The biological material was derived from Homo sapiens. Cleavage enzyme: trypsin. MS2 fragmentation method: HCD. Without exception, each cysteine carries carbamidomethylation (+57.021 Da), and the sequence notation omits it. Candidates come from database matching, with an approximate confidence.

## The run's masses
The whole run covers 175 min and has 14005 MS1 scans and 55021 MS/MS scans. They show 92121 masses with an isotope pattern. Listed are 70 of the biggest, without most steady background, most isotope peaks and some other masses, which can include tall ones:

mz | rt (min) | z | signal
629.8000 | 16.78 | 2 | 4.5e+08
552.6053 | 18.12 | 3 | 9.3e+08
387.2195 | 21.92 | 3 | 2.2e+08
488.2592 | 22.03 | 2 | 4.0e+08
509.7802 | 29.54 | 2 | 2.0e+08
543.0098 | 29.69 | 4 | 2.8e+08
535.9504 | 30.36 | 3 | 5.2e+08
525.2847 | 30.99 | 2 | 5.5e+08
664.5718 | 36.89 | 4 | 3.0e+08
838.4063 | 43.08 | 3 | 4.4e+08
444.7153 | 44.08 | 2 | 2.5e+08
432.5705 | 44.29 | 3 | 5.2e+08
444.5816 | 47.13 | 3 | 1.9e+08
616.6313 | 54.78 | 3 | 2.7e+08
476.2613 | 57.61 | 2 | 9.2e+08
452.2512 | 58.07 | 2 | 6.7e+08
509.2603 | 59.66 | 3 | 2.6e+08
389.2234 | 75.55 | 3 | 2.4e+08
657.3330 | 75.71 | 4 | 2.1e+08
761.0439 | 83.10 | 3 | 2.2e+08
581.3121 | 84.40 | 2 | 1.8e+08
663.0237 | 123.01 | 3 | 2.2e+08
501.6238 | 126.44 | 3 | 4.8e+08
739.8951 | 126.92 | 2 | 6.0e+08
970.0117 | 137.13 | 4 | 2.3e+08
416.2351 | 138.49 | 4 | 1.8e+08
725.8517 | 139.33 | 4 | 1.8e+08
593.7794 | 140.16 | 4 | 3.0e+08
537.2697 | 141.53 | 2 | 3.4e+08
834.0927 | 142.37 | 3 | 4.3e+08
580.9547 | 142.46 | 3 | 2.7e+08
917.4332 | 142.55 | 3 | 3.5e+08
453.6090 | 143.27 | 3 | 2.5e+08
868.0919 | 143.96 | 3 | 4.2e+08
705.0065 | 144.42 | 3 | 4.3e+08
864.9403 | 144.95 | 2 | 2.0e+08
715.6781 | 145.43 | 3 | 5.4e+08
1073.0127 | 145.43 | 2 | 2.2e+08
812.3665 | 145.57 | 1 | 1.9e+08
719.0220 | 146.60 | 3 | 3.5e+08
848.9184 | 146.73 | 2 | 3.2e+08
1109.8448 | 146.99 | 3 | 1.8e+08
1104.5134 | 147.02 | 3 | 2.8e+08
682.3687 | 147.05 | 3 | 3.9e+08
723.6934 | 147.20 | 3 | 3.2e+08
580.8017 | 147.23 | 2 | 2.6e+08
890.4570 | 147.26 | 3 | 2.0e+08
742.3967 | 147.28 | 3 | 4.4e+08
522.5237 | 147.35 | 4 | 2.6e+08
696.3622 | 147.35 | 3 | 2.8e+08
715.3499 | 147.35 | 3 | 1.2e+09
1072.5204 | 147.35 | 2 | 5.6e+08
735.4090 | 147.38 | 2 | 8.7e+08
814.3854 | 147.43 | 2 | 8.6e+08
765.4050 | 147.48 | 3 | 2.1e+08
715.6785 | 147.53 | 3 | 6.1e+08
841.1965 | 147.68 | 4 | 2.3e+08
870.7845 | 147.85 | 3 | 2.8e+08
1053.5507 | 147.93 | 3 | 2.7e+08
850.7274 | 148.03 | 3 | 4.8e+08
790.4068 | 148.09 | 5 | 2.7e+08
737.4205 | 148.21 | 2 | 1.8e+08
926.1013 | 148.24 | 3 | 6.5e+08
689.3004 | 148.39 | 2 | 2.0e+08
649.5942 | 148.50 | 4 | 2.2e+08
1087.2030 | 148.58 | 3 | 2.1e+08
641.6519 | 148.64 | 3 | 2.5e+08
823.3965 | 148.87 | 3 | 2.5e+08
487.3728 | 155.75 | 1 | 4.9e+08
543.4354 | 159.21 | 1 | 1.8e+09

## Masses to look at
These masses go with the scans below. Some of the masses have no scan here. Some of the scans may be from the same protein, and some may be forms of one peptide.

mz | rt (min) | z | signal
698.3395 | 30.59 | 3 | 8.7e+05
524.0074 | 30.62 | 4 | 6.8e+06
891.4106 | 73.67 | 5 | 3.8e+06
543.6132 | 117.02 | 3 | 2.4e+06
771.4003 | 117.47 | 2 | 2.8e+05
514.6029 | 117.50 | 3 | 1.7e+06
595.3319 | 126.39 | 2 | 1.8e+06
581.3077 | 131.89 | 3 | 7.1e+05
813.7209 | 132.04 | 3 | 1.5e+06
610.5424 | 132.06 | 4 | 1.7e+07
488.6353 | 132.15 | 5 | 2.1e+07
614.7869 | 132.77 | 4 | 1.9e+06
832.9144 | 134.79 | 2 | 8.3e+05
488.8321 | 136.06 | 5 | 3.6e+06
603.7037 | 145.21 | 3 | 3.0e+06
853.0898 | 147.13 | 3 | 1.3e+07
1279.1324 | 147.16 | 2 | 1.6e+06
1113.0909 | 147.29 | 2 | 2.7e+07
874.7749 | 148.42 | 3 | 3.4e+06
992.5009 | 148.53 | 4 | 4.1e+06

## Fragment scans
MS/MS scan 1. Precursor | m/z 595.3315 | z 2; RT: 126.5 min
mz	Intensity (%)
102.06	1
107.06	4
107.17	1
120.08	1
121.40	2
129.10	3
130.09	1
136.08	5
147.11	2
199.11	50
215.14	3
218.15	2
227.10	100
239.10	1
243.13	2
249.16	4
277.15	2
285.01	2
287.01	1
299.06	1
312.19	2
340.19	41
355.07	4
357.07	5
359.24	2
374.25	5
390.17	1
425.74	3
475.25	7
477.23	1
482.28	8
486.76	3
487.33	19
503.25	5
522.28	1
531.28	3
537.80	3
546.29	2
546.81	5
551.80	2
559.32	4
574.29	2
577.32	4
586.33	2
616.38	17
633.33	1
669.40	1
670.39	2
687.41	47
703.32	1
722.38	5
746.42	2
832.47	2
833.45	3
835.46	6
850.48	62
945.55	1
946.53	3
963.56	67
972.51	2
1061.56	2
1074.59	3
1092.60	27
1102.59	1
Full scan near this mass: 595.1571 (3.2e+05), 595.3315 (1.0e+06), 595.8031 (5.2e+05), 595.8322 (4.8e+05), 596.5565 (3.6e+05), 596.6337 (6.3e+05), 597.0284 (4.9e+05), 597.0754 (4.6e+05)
Peptide call: PELYAELRAK
Conf.: very strong
Not ruled out: none
Source protein: Creatine kinase B-type (CKB, P12277)
Peak annotations:
| m/z | ion |
|---|---|
| 227.10 | b2 |
| 963.56 | y8 |
| 850.48 | y7 |
| 199.11 | a2 |
| 687.41 | y6 |
| 340.19 | b3 |
| 1092.60 | y9 |
| 487.33 | y4 |
| 616.38 | y5 |
| 482.28 | y8^2+ |
| 475.25 | a4 |
| 546.81 | y9^2+ |
| 136.08 | Imm-Y |
| 503.25 | b4 |
| 374.25 | y3 |
| 249.16 | internal-LY-CO |
| 425.74 | y7^2+ |
| 946.53 | y8-NH3 |
| 537.80 | y9-H2O^2+ |
| 129.10 | y1-H2O |
| 833.45 | y7-NH3 |
| 1074.59 | y9-H2O |
| 215.14 | internal-EL-CO |
| 486.76 | b8^2+ |
| 147.11 | y1 |
| 586.33 | prec-H2O^2+ |
| 243.13 | internal-EL |
| 670.39 | y6-NH3 |
| 218.15 | y2 |
| 546.29 | a5 |
| 972.51 | b8 |
| 574.29 | b5 |
| 277.15 | internal-LY |
| 832.47 | y7-H2O |
| 312.19 | a3 |
| 703.32 | b6 |
| 522.28 | b9^2+ |
| 945.55 | y8-H2O |
| 130.09 | y1-NH3 |
| 669.40 | y6-H2O |
| 477.23 | internal-ELYA |
| 102.06 | Imm-E |

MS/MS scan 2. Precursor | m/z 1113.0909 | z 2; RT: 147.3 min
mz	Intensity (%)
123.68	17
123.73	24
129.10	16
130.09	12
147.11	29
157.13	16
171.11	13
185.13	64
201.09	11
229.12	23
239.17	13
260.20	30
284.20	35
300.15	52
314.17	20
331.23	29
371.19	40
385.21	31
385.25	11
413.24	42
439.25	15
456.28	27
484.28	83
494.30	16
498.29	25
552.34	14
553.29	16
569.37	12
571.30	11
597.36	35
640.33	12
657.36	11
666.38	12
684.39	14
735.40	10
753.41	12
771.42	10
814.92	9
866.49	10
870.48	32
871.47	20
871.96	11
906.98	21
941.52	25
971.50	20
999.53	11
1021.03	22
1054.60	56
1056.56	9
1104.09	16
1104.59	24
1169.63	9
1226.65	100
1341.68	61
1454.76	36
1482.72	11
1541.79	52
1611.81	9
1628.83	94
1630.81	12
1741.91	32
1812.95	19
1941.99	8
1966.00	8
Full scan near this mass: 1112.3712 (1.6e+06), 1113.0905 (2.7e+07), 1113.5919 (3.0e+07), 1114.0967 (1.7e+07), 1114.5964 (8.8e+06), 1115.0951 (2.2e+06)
Peptide call: LAVEALSSLDGDLAGRYYALK
Conf.: very strong
Not ruled out: none
Source protein: Creatine kinase B-type (CKB, P12277)
Peak annotations:
| m/z | ion |
|---|---|
| 1226.65 | y11 |
| 1628.83 | y15 |
| 484.28 | b5 |
| 185.13 | b2 |
| 1341.68 | y12 |
| 1054.60 | y9 |
| 1541.79 | y14 |
| 300.15 | internal-AVE |
| 413.24 | b4 |
| 371.19 | internal-AVEA |
| 1454.76 | y13 |
| 284.20 | b3 |
| 597.36 | b6 |
| 870.48 | y7 |
| 1741.91 | y16 |
| 260.20 | y2 |
| 147.11 | y1 |
| 331.23 | y3 |
| 456.28 | a5 |
| 941.52 | y8 |
| 1104.59 | prec-NH3^2+ |
| 229.12 | internal-VE |
| 1021.03 | y19^2+ |
| 906.98 | y17^2+ |
| 314.17 | internal-EAL |
| 971.50 | y18^2+ |
| 1812.95 | y17 |
| 129.10 | y1-H2O |
| 1104.09 | prec-H2O^2+ |
| 157.13 | a2 |
| 494.30 | y4 |
| 684.39 | b7 |
| 171.11 | internal-AV |
| 753.41 | b8-H2O |
| 569.37 | a6 |
| 666.38 | b7-H2O |
| 640.33 | y5-NH3 |
| 130.09 | y1-NH3 |
| 657.36 | y5 |
| 201.09 | internal-EA |
| 999.53 | b10 |
| 385.25 | a4 |
| 866.49 | b9-H2O |
| 771.42 | b8 |
| 814.92 | y15^2+ |
| 1611.81 | y15-NH3 |
| 1056.56 | b11 |
| 1169.63 | y10 |
| 1966.00 | b19 |
| 1941.99 | y18 |

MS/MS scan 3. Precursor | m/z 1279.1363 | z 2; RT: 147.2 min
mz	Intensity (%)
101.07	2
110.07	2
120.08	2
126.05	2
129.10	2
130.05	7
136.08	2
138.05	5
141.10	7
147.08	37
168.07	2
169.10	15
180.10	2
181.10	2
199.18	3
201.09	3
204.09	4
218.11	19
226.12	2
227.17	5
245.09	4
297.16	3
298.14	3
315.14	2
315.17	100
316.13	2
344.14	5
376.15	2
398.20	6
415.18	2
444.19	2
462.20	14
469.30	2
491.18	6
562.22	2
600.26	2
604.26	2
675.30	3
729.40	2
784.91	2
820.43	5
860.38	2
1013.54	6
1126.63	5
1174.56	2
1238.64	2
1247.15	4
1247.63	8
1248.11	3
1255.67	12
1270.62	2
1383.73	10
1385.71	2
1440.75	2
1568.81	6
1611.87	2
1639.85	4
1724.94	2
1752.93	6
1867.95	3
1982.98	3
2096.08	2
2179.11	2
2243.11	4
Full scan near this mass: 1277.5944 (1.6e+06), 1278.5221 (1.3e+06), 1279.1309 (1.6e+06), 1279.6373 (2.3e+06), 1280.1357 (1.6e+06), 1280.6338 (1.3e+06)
Peptide call: LLIEMEQRLEQGQAIDDLM[Oxidation]PAQ
Conf.: very strong
Not ruled out: none
Source protein: Creatine kinase B-type (CKB, P12277)
Peak annotations:
| m/z | ion |
|---|---|
| 315.17 | y3 |
| 147.08 | y1 |
| 218.11 | y2 |
| 169.10 | internal-PA |
| 462.20 | y4 |
| 1255.67 | b10 |
| 1383.73 | b11 |
| 130.05 | y1-NH3 |
| 141.10 | internal-PA-CO |
| 1752.93 | b15 |
| 491.18 | internal-DDLM[Oxidation] |
| 398.20 | y4-CH4SO |
| 1568.81 | b13 |
| 1013.54 | b8 |
| 344.14 | internal-IDD |
| 1126.63 | b9 |
| 820.43 | b14^2+ |
| 227.17 | b2 |
| 1639.85 | b14 |
| 245.09 | internal-M[Oxidation]P |
| 2243.11 | b19 |
| 297.16 | y3-H2O |
| 1867.95 | b16 |
| 298.14 | y3-NH3 |
| 1982.98 | b17 |
| 201.09 | y2-NH3 |
| 199.18 | a2 |
| 316.13 | internal-M[Oxidation]PA |
| 1724.94 | a15 |
| 1440.75 | b12 |
| 2179.11 | b19-CH4SO |
| 444.19 | y4-H2O |
| 469.30 | b4 |
| 376.15 | internal-DLM[Oxidation] |
| 101.07 | Imm-Q |
| 2096.08 | b18 |
| 1270.62 | prec-NH3^2+ |
| 1238.64 | b10-NH3 |
| 784.91 | b13^2+ |

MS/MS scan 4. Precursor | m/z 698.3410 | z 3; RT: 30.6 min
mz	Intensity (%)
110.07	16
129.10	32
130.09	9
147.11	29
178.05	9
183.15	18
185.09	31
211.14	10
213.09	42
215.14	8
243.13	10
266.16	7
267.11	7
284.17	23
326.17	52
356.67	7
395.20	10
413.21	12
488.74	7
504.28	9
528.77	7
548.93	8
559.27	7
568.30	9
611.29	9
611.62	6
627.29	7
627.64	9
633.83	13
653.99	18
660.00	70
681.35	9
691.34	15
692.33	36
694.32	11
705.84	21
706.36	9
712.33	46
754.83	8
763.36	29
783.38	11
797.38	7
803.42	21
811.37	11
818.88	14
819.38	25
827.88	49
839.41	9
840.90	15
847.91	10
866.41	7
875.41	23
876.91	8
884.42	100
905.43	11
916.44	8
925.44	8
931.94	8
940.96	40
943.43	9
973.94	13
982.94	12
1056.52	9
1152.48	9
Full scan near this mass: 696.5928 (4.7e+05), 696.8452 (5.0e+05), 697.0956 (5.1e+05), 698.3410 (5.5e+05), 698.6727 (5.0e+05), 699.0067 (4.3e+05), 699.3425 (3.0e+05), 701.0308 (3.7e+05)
Peptide call: DPIIEDRHGGYKPSDEHK
Conf.: very strong
Not ruled out: none
Source protein: Creatine kinase B-type (CKB, P12277)
Peak annotations:
| m/z | ion |
|---|---|
| 884.42 | y15^2+ |
| 660.00 | y17^3+ |
| 326.17 | b3 |
| 827.88 | y14^2+ |
| 712.33 | y6 |
| 213.09 | b2 |
| 940.96 | y16^2+ |
| 692.33 | prec-H2O^3+ |
| 129.10 | y1-H2O |
| 185.09 | a2 |
| 147.11 | y1 |
| 763.36 | y13^2+ |
| 819.38 | y14-NH3^2+ |
| 284.17 | y2 |
| 875.41 | y15-H2O^2+ |
| 705.84 | y12^2+ |
| 183.15 | internal-PI-CO |
| 110.07 | Imm-H |
| 691.34 | b12^2+ |
| 840.90 | b15^2+ |
| 818.88 | y14-H2O^2+ |
| 973.94 | b17^2+ |
| 413.21 | y3 |
| 783.38 | b14^2+ |
| 905.43 | b16^2+ |
| 694.32 | y6-H2O |
| 395.20 | y3-H2O |
| 243.13 | internal-IE |
| 211.14 | internal-PI |
| 130.09 | y1-NH3 |
| 568.30 | b5 |
| 839.41 | b7 |
| 627.64 | y16^3+ |
| 215.14 | internal-IE-CO |
| 356.67 | y6^2+ |
| 627.29 | b11^2+ |
| 266.16 | y2-H2O |
| 267.11 | internal-EH |
| 488.74 | b8^2+ |
| 559.27 | y10^2+ |

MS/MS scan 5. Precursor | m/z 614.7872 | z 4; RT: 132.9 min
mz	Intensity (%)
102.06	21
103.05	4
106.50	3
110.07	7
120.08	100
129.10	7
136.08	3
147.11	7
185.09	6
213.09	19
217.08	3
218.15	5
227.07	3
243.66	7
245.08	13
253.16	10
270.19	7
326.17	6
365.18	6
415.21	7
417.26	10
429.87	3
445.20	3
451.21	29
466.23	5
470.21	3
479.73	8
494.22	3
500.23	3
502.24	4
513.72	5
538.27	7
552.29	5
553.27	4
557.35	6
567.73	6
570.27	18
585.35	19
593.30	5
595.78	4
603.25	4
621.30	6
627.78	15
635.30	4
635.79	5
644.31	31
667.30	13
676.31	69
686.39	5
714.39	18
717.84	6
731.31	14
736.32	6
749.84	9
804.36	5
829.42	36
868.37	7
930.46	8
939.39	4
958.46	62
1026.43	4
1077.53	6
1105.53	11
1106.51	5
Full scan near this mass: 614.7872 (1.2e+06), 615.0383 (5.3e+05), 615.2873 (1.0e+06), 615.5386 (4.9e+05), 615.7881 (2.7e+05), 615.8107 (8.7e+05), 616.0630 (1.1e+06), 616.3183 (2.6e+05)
Peptide call: LRFPAEDEFPDLSAHNN[Deamidated]HM[Oxidation]AK
Conf.: weak
Not ruled out: LRFPAEDEFPDLSAHN[Deamidated]NHM[Oxidation]AK, weak
The doubt is over which residue is modified.
Source protein: Creatine kinase B-type (CKB, P12277)
Peak annotations (best match):
| m/z | ion |
|---|---|
| 120.08 | Imm-F |
| 676.31 | y12^2+ |
| 958.46 | b8 |
| 829.42 | b7 |
| 644.31 | y12-CH4SO^2+ |
| 451.21 | y12^3+ |
| 102.06 | Imm-E |
| 585.35 | b5 |
| 213.09 | internal-PD |
| 570.27 | y10^2+ |
| 714.39 | b6 |
| 627.78 | y11^2+ |
| 731.31 | y6 |
| 667.30 | y12-H2O^2+ |
| 245.08 | internal-ED |
| 1105.53 | b9 |
| 253.16 | b2-NH3 |
| 417.26 | b3 |
| 749.84 | y13^2+ |
| 930.46 | a8 |
| 479.73 | b8^2+ |
| 538.27 | y10-CH4SO^2+ |
| 868.37 | y7 |
| 415.21 | b7^2+ |
| 147.11 | y1 |
| 270.19 | b2 |
| 110.07 | Imm-H |
| 129.10 | y1-H2O |
| 1077.53 | a9 |
| 717.84 | y13-CH4SO^2+ |
| 365.18 | y3 |
| 557.35 | a5 |
| 621.30 | internal-PDLSAH |
| 326.17 | internal-PDL |
| 185.09 | internal-PD-CO |
| 513.72 | y9^2+ |
| 218.15 | y2 |
| 1026.43 | y9 |
| 595.78 | y11-CH4SO^2+ |
| 502.24 | y4 |
| 553.27 | b9^2+ |
| 217.08 | internal-ED-CO |
| 227.07 | internal-ED-H2O |
| 500.23 | y13^3+ |
| 470.21 | y8^2+ |

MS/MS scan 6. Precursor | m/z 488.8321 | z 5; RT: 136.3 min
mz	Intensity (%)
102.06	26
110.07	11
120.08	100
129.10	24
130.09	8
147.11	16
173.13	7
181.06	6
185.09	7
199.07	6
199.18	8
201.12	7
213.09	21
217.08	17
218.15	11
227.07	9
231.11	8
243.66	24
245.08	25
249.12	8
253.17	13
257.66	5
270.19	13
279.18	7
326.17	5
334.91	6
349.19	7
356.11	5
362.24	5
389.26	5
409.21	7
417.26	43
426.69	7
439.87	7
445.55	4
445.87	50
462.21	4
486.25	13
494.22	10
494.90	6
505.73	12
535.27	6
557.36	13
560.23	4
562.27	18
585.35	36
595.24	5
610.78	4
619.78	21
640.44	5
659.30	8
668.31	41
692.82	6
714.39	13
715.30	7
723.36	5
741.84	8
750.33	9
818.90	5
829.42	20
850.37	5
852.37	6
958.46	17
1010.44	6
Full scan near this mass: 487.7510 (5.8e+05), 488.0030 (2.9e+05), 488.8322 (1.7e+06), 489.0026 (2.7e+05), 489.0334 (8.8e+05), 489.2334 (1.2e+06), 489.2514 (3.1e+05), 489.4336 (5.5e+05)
Peptide call: LRFPAEDEFPDLSAHNN[Deamidated]HMAK
Conf.: weak
Not ruled out: LRFPAEDEFPDLSAHN[Deamidated]NHMAK, very weak
The doubt is over which residue is modified.
Source protein: Creatine kinase B-type (CKB, P12277)
Peak annotations (best match):
| m/z | ion |
|---|---|
| 120.08 | Imm-F |
| 445.87 | y12^3+ |
| 417.26 | b3 |
| 668.31 | y12^2+ |
| 585.35 | b5 |
| 102.06 | Imm-E |
| 245.08 | internal-ED |
| 129.10 | y1-H2O |
| 619.78 | y11^2+ |
| 213.09 | internal-PD |
| 829.42 | b7 |
| 562.27 | y10^2+ |
| 958.46 | b8 |
| 217.08 | internal-ED-CO |
| 147.11 | y1 |
| 270.19 | b2 |
| 253.17 | b2-NH3 |
| 714.39 | b6 |
| 486.25 | y4 |
| 557.36 | a5 |
| 505.73 | y9^2+ |
| 110.07 | Imm-H |
| 218.15 | y2 |
| 227.07 | internal-ED-H2O |
| 659.30 | b11^2+ |
| 130.09 | y1-NH3 |
| 741.84 | y13^2+ |
| 426.69 | y7^2+ |
| 201.12 | y2-NH3 |
| 349.19 | y3 |
| 185.09 | internal-PD-CO |
| 494.90 | y13^3+ |
| 852.37 | y7 |
| 1010.44 | y9 |
| 389.26 | a3 |
| 257.66 | b4^2+ |
| 326.17 | internal-PDL |
| 462.21 | y8^2+ |
| 610.78 | y11-H2O^2+ |

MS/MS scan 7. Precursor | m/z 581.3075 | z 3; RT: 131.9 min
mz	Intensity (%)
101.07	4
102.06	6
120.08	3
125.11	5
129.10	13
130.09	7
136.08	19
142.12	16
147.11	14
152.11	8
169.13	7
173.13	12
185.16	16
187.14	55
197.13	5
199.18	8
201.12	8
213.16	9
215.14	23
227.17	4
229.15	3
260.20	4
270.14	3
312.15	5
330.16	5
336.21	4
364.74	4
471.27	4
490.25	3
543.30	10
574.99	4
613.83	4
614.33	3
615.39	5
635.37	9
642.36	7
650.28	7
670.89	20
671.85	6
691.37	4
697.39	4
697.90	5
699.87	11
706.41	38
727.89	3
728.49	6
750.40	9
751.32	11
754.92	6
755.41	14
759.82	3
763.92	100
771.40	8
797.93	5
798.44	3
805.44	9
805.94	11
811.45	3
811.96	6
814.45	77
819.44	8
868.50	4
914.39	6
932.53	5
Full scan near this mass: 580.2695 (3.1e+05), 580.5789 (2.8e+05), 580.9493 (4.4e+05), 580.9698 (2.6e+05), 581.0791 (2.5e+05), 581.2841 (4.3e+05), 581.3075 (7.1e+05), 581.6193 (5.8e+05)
Relative to scan 2, this peptide measures about 483.27 Da lighter. Recurring here: scan 2's y1 and y2. Shifted by that mass: scan 2's b7 to 201.12 (b2 here).
Peptide call: LSSLDGDLAGRYYALK
Conf.: strong
Not ruled out: none
Source protein: Creatine kinase B-type (CKB, P12277)
Peak annotations:
| m/z | ion |
|---|---|
| 136.08 | Imm-Y |
| 147.11 | y1 |
| 129.10 | y1-H2O |
| 173.13 | a2 |
| 201.12 | b2 |
| 771.40 | y14^2+ |
| 130.09 | y1-NH3 |
| 613.83 | y11^2+ |
| 260.20 | y2 |
| 471.27 | y8^2+ |
| 270.14 | b3-H2O |
| 727.89 | y13^2+ |

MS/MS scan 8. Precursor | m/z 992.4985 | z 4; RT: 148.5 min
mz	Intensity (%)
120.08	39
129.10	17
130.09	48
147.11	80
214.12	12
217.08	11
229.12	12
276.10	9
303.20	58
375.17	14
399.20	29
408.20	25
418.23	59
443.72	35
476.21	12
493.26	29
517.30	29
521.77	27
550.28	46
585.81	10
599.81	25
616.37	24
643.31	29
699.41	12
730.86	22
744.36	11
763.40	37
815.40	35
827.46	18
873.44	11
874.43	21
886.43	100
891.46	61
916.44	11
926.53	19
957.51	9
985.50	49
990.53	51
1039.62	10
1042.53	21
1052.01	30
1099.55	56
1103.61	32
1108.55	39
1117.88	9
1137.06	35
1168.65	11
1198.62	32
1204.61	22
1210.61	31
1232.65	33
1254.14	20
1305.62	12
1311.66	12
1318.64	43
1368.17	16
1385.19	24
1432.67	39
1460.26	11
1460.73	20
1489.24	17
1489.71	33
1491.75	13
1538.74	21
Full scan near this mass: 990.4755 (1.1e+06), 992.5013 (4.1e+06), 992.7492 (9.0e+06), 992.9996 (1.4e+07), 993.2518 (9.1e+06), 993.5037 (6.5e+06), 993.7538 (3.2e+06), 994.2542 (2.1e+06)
Peptide call: RGTGGVDTAAVGGVFDVSNADRLGFSEVELVQM[Oxidation]VVDGVK
Conf.: very strong
Not ruled out: none
Source protein: Creatine kinase B-type (CKB, P12277)
Peak annotations:
| m/z | ion |
|---|---|
| 886.43 | b10 |
| 147.11 | y1 |
| 891.46 | y8 |
| 418.23 | y4 |
| 303.20 | y3 |
| 1099.55 | b13 |
| 990.53 | y9 |
| 985.50 | b11 |
| 130.09 | y1-NH3 |
| 550.28 | b13^2+ |
| 1318.64 | b27^2+ |
| 120.08 | Imm-F |
| 1108.55 | b23^2+ |
| 763.40 | y7 |
| 815.40 | b9 |
| 443.72 | b10^2+ |
| 1137.06 | b24^2+ |
| 1232.65 | y11 |
| 1198.62 | b14 |
| 1103.61 | y10 |
| 1210.61 | b25^2+ |
| 1052.01 | b22^2+ |
| 493.26 | b11^2+ |
| 517.30 | y5 |
| 643.31 | b7 |
| 399.20 | b9-H2O^2+ |
| 521.77 | b12^2+ |
| 599.81 | b14^2+ |
| 408.20 | b9^2+ |
| 1385.19 | y25^2+ |
| 616.37 | y6 |
| 730.86 | b16^2+ |
| 1204.61 | y22^2+ |
| 1042.53 | b12 |
| 874.43 | y8-NH3 |
| 926.53 | y9-CH4SO |
| 827.46 | y8-CH4SO |
| 1489.24 | b30^2+ |
| 129.10 | y1-H2O |
| 1368.17 | b28^2+ |
| 375.17 | internal-VQM[Oxidation] |
| 1491.75 | y28^2+ |
| 1311.66 | y24^2+ |
| 214.12 | internal-GGV |
| 229.12 | internal-EV |
| 699.41 | y7-CH4SO |
| 873.44 | y8-H2O |
| 217.08 | internal-DT |
| 1168.65 | y11-CH4SO |
| 744.36 | b8 |
| 916.44 | b20^2+ |
| 1039.62 | y10-CH4SO |
| 957.51 | a11 |
| 1117.88 | b33^3+ |
| 276.10 | internal-QM[Oxidation] |

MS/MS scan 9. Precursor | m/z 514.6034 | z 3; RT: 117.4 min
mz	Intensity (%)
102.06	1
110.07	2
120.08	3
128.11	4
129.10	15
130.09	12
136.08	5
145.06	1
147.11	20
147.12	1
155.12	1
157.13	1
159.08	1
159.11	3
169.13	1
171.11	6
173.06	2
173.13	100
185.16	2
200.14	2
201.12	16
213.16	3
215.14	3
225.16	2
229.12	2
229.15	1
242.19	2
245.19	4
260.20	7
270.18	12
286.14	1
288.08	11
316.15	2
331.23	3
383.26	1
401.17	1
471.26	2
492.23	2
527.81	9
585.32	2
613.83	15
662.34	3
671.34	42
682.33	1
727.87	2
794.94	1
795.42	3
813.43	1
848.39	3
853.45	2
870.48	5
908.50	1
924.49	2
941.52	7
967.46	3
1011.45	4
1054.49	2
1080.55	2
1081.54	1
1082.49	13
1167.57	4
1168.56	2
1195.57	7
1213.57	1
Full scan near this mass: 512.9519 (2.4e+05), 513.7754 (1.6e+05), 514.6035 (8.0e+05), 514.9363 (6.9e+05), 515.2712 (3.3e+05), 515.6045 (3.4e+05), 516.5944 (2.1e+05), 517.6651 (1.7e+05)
Relative to scan 7, the neutral mass is about 200.11 Da lighter. Shared peaks include scan 7's y1, y2, y8^2+, y11^2+ and y13^2+. Shifted by that mass, divided by the ion's charge: that scan's y14^2+ to 671.34 (y12^2+ here).
Peptide call: SLDGDLAGRYYALK
Conf.: very strong
Not ruled out: none
Source protein: Creatine kinase B-type (CKB, P12277)
Peak annotations:
| m/z | ion |
|---|---|
| 173.13 | a2 |
| 671.34 | y12^2+ |
| 147.11 | y1 |
| 201.12 | b2 |
| 129.10 | y1-H2O |
| 613.83 | y11^2+ |
| 130.09 | y1-NH3 |
| 288.08 | internal-DGD |
| 527.81 | y9^2+ |
| 941.52 | y8 |
| 260.20 | y2 |
| 870.48 | y7 |
| 136.08 | Imm-Y |
| 331.23 | y3 |
| 662.34 | y12-H2O^2+ |
| 173.06 | internal-DG |
| 229.12 | internal-LD |
| 471.26 | y8^2+ |
| 585.32 | y10^2+ |
| 924.49 | y8-NH3 |
| 242.19 | y2-H2O |
| 727.87 | y13^2+ |
| 316.15 | b3 |
| 853.45 | y7-NH3 |
| 401.17 | internal-LDGD |
| 145.06 | internal-DG-CO |
| 286.14 | internal-LDG |

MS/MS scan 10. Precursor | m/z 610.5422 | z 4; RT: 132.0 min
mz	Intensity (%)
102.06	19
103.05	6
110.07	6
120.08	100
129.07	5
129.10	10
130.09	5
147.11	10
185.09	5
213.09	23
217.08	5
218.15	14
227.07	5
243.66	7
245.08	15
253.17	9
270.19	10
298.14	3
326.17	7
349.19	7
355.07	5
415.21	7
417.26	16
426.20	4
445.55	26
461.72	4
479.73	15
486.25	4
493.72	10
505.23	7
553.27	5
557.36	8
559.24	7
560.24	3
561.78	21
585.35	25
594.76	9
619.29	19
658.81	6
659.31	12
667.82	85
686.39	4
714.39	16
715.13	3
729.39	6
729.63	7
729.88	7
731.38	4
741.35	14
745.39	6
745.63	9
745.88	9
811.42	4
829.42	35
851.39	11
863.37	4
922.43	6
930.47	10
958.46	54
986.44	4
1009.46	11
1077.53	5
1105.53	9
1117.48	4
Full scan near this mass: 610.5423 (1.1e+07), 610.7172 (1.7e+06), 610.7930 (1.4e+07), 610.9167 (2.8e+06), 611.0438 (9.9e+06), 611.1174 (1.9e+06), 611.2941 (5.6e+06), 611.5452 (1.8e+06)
Peptide call: LRFPAEDEFPDLSAHNNHMAK
Conf.: very strong
Not ruled out: none
Source protein: Creatine kinase B-type (CKB, P12277)
Peak annotations:
| m/z | ion |
|---|---|
| 120.08 | Imm-F |
| 667.82 | y12^2+ |
| 958.46 | b8 |
| 829.42 | b7 |
| 445.55 | y12^3+ |
| 585.35 | b5 |
| 213.09 | internal-PD |
| 561.78 | y10^2+ |
| 619.29 | y11^2+ |
| 102.06 | Imm-E |
| 714.39 | b6 |
| 417.26 | b3 |
| 479.73 | b8^2+ |
| 245.08 | internal-ED |
| 741.35 | y13^2+ |
| 218.15 | y2 |
| 659.31 | b11^2+ |
| 851.39 | y7 |
| 1009.46 | y9 |
| 129.10 | y1-H2O |
| 930.47 | a8 |
| 147.11 | y1 |
| 270.19 | b2 |
| 253.17 | b2-NH3 |
| 1105.53 | b9 |
| 557.36 | a5 |
| 349.19 | y3 |
| 326.17 | internal-PDL |
| 415.21 | b7^2+ |
| 505.23 | y9^2+ |
| 922.43 | y8 |
| 658.81 | y12-H2O^2+ |
| 110.07 | Imm-H |
| 553.27 | b9^2+ |
| 185.09 | internal-PD-CO |
| 1077.53 | a9 |
| 227.07 | internal-ED-H2O |
| 217.08 | internal-ED-CO |
| 130.09 | y1-NH3 |
| 686.39 | a6 |
| 461.72 | y8^2+ |
| 426.20 | y7^2+ |
| 486.25 | y4 |
| 298.14 | internal-PAE |

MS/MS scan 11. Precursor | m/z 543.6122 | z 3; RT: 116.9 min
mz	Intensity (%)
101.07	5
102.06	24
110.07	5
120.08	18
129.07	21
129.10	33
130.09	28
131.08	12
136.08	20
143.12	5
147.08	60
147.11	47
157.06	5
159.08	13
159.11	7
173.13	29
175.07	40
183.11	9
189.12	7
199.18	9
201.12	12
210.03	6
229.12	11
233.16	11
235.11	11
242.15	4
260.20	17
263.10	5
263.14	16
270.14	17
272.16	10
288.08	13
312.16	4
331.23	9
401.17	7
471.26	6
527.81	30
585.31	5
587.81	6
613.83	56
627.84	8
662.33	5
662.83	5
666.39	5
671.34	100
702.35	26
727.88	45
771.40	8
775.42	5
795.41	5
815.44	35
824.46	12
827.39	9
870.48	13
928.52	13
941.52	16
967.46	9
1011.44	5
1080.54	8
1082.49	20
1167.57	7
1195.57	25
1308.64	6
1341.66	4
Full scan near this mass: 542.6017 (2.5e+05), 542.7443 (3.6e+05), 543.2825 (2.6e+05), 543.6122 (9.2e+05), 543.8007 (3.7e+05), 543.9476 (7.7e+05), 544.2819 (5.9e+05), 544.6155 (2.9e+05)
Against scan 9, the neutral mass is about 87.03 Da heavier. Shared peaks include that scan's y7, y8, y8^2+, y9^2+, y10^2+, y11^2+, y12^2+ and y13^2+.
Peptide call: SSLDGDLAGRYYALK
Conf.: very strong
Not ruled out: none
Source protein: Creatine kinase B-type (CKB, P12277)
Peak annotations:
| m/z | ion |
|---|---|
| 671.34 | y12^2+ |
| 147.08 | a2 |
| 613.83 | y11^2+ |
| 147.11 | y1 |
| 727.88 | y13^2+ |
| 175.07 | b2 |
| 129.10 | y1-H2O |
| 527.81 | y9^2+ |
| 173.13 | internal-SL-CO |
| 130.09 | y1-NH3 |
| 129.07 | internal-AG |
| 136.08 | Imm-Y |
| 260.20 | y2 |
| 270.14 | b3-H2O |
| 941.52 | y8 |
| 870.48 | y7 |
| 288.08 | internal-DGD |
| 201.12 | internal-SL |
| 235.11 | internal-YA |
| 229.12 | internal-LD |
| 331.23 | y3 |
| 183.11 | internal-SL-H2O |
| 771.40 | y14^2+ |
| 401.17 | internal-LDGD |
| 471.26 | y8^2+ |
| 662.83 | y12-NH3^2+ |
| 157.06 | b2-H2O |
| 101.07 | internal-AG-CO |
| 585.31 | y10^2+ |
| 662.33 | y12-H2O^2+ |
| 242.15 | internal-LAG |

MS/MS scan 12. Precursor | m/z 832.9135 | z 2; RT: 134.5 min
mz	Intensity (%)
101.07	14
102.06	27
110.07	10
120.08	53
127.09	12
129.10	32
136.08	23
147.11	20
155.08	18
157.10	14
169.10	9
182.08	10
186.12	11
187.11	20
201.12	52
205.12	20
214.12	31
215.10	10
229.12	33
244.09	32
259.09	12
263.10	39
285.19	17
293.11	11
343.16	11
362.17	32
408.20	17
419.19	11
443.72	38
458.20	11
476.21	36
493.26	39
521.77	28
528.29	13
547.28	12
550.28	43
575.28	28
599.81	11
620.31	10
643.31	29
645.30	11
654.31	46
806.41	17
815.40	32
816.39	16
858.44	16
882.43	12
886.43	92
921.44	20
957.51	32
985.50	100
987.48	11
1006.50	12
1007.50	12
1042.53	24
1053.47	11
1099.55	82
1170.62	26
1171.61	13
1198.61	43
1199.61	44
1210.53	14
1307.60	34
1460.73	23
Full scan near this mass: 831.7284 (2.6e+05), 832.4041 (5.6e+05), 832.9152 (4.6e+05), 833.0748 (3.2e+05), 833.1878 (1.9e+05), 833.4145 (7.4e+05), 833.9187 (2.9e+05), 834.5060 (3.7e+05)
Relative to scan 8, this peptide measures about 2302.15 Da lighter. Shared peaks include scan 8's b11, b11^2+, b12, b12^2+, b13, b13^2+, b14 and b14^2+.
Peptide call: RGTGGVDTAAVGGVFDVS
Conf.: very strong
Not ruled out: none
Source protein: Creatine kinase B-type (CKB, P12277)
Peak annotations:
| m/z | ion |
|---|---|
| 985.50 | b11 |
| 886.43 | b10 |
| 1099.55 | b13 |
| 120.08 | Imm-F |
| 1199.61 | b14 isotope |
| 550.28 | b13^2+ |
| 1198.61 | b14 |
| 263.10 | internal-FD |
| 493.26 | b11^2+ |
| 443.72 | b10^2+ |
| 129.10 | internal-GV-CO |
| 957.51 | a11 |
| 815.40 | b9 |
| 362.17 | internal-VFD |
| 214.12 | internal-GGV |
| 643.31 | b7 |
| 521.77 | b12^2+ |
| 1170.62 | a14 |
| 1042.53 | b12 |
| 1460.73 | b16 |
| 205.12 | y2 |
| 187.11 | y2-H2O |
| 408.20 | b9^2+ |
| 858.44 | a10 |
| 157.10 | internal-GV |
| 528.29 | b6 |
| 599.81 | b14^2+ |
| 419.19 | internal-GVFD |
| 215.10 | internal-VD |

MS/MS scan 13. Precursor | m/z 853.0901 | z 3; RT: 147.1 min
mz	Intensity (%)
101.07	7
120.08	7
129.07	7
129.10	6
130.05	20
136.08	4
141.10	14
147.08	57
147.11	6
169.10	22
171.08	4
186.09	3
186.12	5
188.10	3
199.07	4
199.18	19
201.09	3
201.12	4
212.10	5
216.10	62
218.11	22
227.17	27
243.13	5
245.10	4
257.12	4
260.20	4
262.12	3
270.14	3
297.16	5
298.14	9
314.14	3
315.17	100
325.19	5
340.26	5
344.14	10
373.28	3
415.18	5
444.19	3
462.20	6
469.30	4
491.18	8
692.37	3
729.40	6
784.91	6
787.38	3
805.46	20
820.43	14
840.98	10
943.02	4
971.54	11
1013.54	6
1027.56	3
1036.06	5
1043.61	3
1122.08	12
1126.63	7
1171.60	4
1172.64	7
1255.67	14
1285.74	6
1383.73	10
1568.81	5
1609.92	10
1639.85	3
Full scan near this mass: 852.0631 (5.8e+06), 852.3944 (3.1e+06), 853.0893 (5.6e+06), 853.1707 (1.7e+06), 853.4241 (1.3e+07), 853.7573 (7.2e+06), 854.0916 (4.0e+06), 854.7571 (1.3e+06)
The same neutral mass as scan 3, at another charge and at about the same time. Shared peaks include that scan's b13, b13^2+, b14, b14^2+, y1, y2, y3 and y4.
Peptide call: LLIEMEQRLEQGQAIDDLM[Oxidation]PAQ
Conf.: very strong
Not ruled out: none
Source protein: Creatine kinase B-type (CKB, P12277)
Peak annotations:
| m/z | ion |
|---|---|
| 315.17 | y3 |
| 147.08 | y1 |
| 227.17 | b2 |
| 169.10 | internal-PA |
| 218.11 | y2 |
| 130.05 | y1-NH3 |
| 199.18 | a2 |
| 1255.67 | b10 |
| 820.43 | b14^2+ |
| 141.10 | internal-PA-CO |
| 344.14 | internal-IDD |
| 1383.73 | b11 |
| 298.14 | y3-NH3 |
| 491.18 | internal-DDLM[Oxidation] |
| 101.07 | Imm-Q |
| 1126.63 | b9 |
| 129.07 | y1-H2O |
| 462.20 | y4 |
| 1013.54 | b8 |
| 784.91 | b13^2+ |
| 415.18 | internal-AIDD |
| 297.16 | y3-H2O |
| 243.13 | internal-IE |
| 1568.81 | b13 |
| 340.26 | b3 |
| 257.12 | internal-GQA |
| 469.30 | b4 |
| 245.10 | internal-M[Oxidation]P |
| 201.09 | y2-NH3 |
| 692.37 | b11^2+ |
| 1639.85 | b14 |
| 186.09 | internal-QG |
| 314.14 | internal-QGQ |

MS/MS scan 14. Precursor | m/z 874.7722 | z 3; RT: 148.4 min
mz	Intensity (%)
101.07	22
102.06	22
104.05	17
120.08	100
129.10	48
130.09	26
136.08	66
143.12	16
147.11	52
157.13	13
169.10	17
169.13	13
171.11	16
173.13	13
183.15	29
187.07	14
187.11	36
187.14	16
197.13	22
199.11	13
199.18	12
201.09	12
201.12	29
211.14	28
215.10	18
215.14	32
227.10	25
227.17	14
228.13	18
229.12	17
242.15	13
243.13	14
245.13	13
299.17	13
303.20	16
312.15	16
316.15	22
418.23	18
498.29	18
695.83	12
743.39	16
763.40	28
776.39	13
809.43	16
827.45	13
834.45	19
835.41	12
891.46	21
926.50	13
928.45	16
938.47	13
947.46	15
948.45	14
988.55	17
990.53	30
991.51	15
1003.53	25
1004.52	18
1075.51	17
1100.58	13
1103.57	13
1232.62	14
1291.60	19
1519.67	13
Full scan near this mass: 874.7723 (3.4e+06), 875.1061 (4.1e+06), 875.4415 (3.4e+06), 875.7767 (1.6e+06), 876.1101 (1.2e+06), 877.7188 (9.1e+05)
Compared with scan 8, this peptide measures about 1344.67 Da lighter. Recurring here: that scan's y1, y3, y4, y7, y8 and y9. Shifted by that mass, divided by the ion's charge: scan 8's b28^2+ to 695.83 (b13^2+ here).
Peptide call: DVSNADRLGFSEVELVQM[Oxidation]VVDGVK
Conf.: strong
Not ruled out: none
Source protein: Creatine kinase B-type (CKB, P12277)
Peak annotations:
| m/z | ion |
|---|---|
| 120.08 | Imm-F |
| 147.11 | y1 |
| 129.10 | y1-H2O |
| 187.11 | a2 |
| 990.53 | y9 |
| 763.40 | y7 |
| 130.09 | y1-NH3 |
| 316.15 | internal-SEV |
| 101.07 | Imm-Q |
| 102.06 | Imm-E |
| 891.46 | y8 |
| 1291.60 | b12 |
| 215.10 | b2 |
| 418.23 | y4 |
| 1075.51 | b10 |
| 104.05 | Imm-M |
| 303.20 | y3 |
| 928.45 | b9 |
| 695.83 | b13^2+ |

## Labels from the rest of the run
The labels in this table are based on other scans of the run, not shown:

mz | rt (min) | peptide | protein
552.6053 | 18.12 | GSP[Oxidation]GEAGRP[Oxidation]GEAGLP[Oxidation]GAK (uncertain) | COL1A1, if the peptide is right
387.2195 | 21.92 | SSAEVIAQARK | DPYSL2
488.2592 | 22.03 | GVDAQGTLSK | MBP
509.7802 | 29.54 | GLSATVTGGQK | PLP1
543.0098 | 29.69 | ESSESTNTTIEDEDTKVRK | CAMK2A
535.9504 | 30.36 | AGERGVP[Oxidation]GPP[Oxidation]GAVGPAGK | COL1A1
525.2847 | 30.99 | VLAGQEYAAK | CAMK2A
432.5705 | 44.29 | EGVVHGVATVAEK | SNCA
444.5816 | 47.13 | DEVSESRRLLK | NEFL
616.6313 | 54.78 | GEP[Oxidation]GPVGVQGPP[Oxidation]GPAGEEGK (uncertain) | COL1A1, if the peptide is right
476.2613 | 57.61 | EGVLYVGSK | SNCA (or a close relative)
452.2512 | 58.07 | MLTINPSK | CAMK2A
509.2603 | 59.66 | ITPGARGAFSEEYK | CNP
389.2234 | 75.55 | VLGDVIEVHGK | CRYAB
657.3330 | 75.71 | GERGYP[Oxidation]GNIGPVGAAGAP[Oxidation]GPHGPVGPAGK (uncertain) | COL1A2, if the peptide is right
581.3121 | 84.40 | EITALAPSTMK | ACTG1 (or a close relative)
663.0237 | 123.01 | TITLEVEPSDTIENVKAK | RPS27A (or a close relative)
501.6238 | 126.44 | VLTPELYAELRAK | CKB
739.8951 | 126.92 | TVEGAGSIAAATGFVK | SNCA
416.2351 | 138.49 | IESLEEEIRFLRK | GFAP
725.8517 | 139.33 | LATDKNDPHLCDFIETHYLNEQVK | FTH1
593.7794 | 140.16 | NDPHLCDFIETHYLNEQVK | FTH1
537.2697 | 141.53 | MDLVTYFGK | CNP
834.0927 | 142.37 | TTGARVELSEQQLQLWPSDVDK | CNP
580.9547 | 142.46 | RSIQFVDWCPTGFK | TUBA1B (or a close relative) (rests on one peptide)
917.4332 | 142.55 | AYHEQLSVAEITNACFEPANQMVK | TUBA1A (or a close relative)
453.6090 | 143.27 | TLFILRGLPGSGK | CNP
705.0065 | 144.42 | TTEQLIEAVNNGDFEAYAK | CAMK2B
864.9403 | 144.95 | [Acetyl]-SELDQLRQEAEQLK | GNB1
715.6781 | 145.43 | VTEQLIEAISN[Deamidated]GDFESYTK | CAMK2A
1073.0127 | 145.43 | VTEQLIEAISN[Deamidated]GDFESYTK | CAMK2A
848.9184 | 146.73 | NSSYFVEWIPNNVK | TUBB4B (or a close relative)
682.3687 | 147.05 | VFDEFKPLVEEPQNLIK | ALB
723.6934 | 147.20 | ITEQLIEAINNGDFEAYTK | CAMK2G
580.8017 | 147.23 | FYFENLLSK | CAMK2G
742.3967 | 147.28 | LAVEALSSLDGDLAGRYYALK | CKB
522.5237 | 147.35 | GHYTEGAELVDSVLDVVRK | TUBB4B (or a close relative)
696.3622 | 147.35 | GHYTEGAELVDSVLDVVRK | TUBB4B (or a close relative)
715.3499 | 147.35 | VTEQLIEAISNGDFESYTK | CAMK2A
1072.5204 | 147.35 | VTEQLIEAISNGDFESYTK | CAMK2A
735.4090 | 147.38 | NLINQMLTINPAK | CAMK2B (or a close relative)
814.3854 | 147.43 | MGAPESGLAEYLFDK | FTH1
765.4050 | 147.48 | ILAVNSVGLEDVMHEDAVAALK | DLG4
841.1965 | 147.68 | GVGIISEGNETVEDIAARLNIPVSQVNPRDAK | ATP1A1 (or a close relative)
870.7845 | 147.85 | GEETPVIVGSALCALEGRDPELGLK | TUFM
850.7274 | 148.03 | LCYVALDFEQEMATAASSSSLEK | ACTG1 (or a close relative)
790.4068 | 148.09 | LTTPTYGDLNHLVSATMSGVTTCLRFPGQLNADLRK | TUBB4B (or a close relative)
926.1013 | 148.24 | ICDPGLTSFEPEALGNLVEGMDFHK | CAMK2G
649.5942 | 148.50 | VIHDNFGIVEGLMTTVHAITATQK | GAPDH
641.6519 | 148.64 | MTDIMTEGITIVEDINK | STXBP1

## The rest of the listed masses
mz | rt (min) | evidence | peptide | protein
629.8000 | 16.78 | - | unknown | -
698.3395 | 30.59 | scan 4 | DPIIEDRHGGYKPSDEHK | CKB
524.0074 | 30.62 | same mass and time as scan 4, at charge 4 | DPIIEDRHGGYKPSDEHK | CKB
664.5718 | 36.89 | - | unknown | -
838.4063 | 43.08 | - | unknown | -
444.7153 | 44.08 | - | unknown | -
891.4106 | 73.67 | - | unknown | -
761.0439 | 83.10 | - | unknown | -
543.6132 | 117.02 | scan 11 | SSLDGDLAGRYYALK | CKB
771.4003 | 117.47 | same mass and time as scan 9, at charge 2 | SLDGDLAGRYYALK | CKB
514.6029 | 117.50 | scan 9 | SLDGDLAGRYYALK | CKB
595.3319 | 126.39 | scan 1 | PELYAELRAK | CKB
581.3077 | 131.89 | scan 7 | LSSLDGDLAGRYYALK | CKB
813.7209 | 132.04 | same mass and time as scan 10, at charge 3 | LRFPAEDEFPDLSAHNNHMAK | CKB
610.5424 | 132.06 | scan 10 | LRFPAEDEFPDLSAHNNHMAK | CKB
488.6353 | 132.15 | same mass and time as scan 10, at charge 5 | LRFPAEDEFPDLSAHNNHMAK | CKB
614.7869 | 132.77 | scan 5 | LRFPAEDEFPDLSAHNN[Deamidated]HM[Oxidation]AK (site uncertain) | CKB
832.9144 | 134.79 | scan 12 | RGTGGVDTAAVGGVFDVS | CKB
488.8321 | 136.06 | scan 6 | LRFPAEDEFPDLSAHNN[Deamidated]HMAK (site uncertain) | CKB
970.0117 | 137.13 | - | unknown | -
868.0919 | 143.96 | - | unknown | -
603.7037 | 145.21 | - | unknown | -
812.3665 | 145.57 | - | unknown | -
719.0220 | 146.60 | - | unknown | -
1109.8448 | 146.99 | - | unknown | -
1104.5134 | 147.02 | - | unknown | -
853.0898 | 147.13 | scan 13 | LLIEMEQRLEQGQAIDDLM[Oxidation]PAQ | CKB
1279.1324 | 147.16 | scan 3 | LLIEMEQRLEQGQAIDDLM[Oxidation]PAQ | CKB
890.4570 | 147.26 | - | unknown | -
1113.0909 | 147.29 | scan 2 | LAVEALSSLDGDLAGRYYALK | CKB
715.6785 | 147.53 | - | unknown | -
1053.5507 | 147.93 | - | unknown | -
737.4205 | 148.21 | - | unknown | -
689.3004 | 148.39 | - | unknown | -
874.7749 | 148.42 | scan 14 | DVSNADRLGFSEVELVQM[Oxidation]VVDGVK | CKB
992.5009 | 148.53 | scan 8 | RGTGGVDTAAVGGVFDVSNADRLGFSEVELVQM[Oxidation]VVDGVK | CKB
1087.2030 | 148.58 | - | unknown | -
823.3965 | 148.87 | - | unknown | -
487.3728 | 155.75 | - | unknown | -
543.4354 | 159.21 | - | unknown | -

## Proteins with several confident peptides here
- Scans 1, 2, 3, 4, 5, 6, 7, 8, 9, 10, 11, 12, 13 and 14: 11 peptides of Creatine kinase B-type (CKB, P12277). These scans cover residues 12-32, 36-45, 90-107, 157-177 and 320-380 of its 381 residues.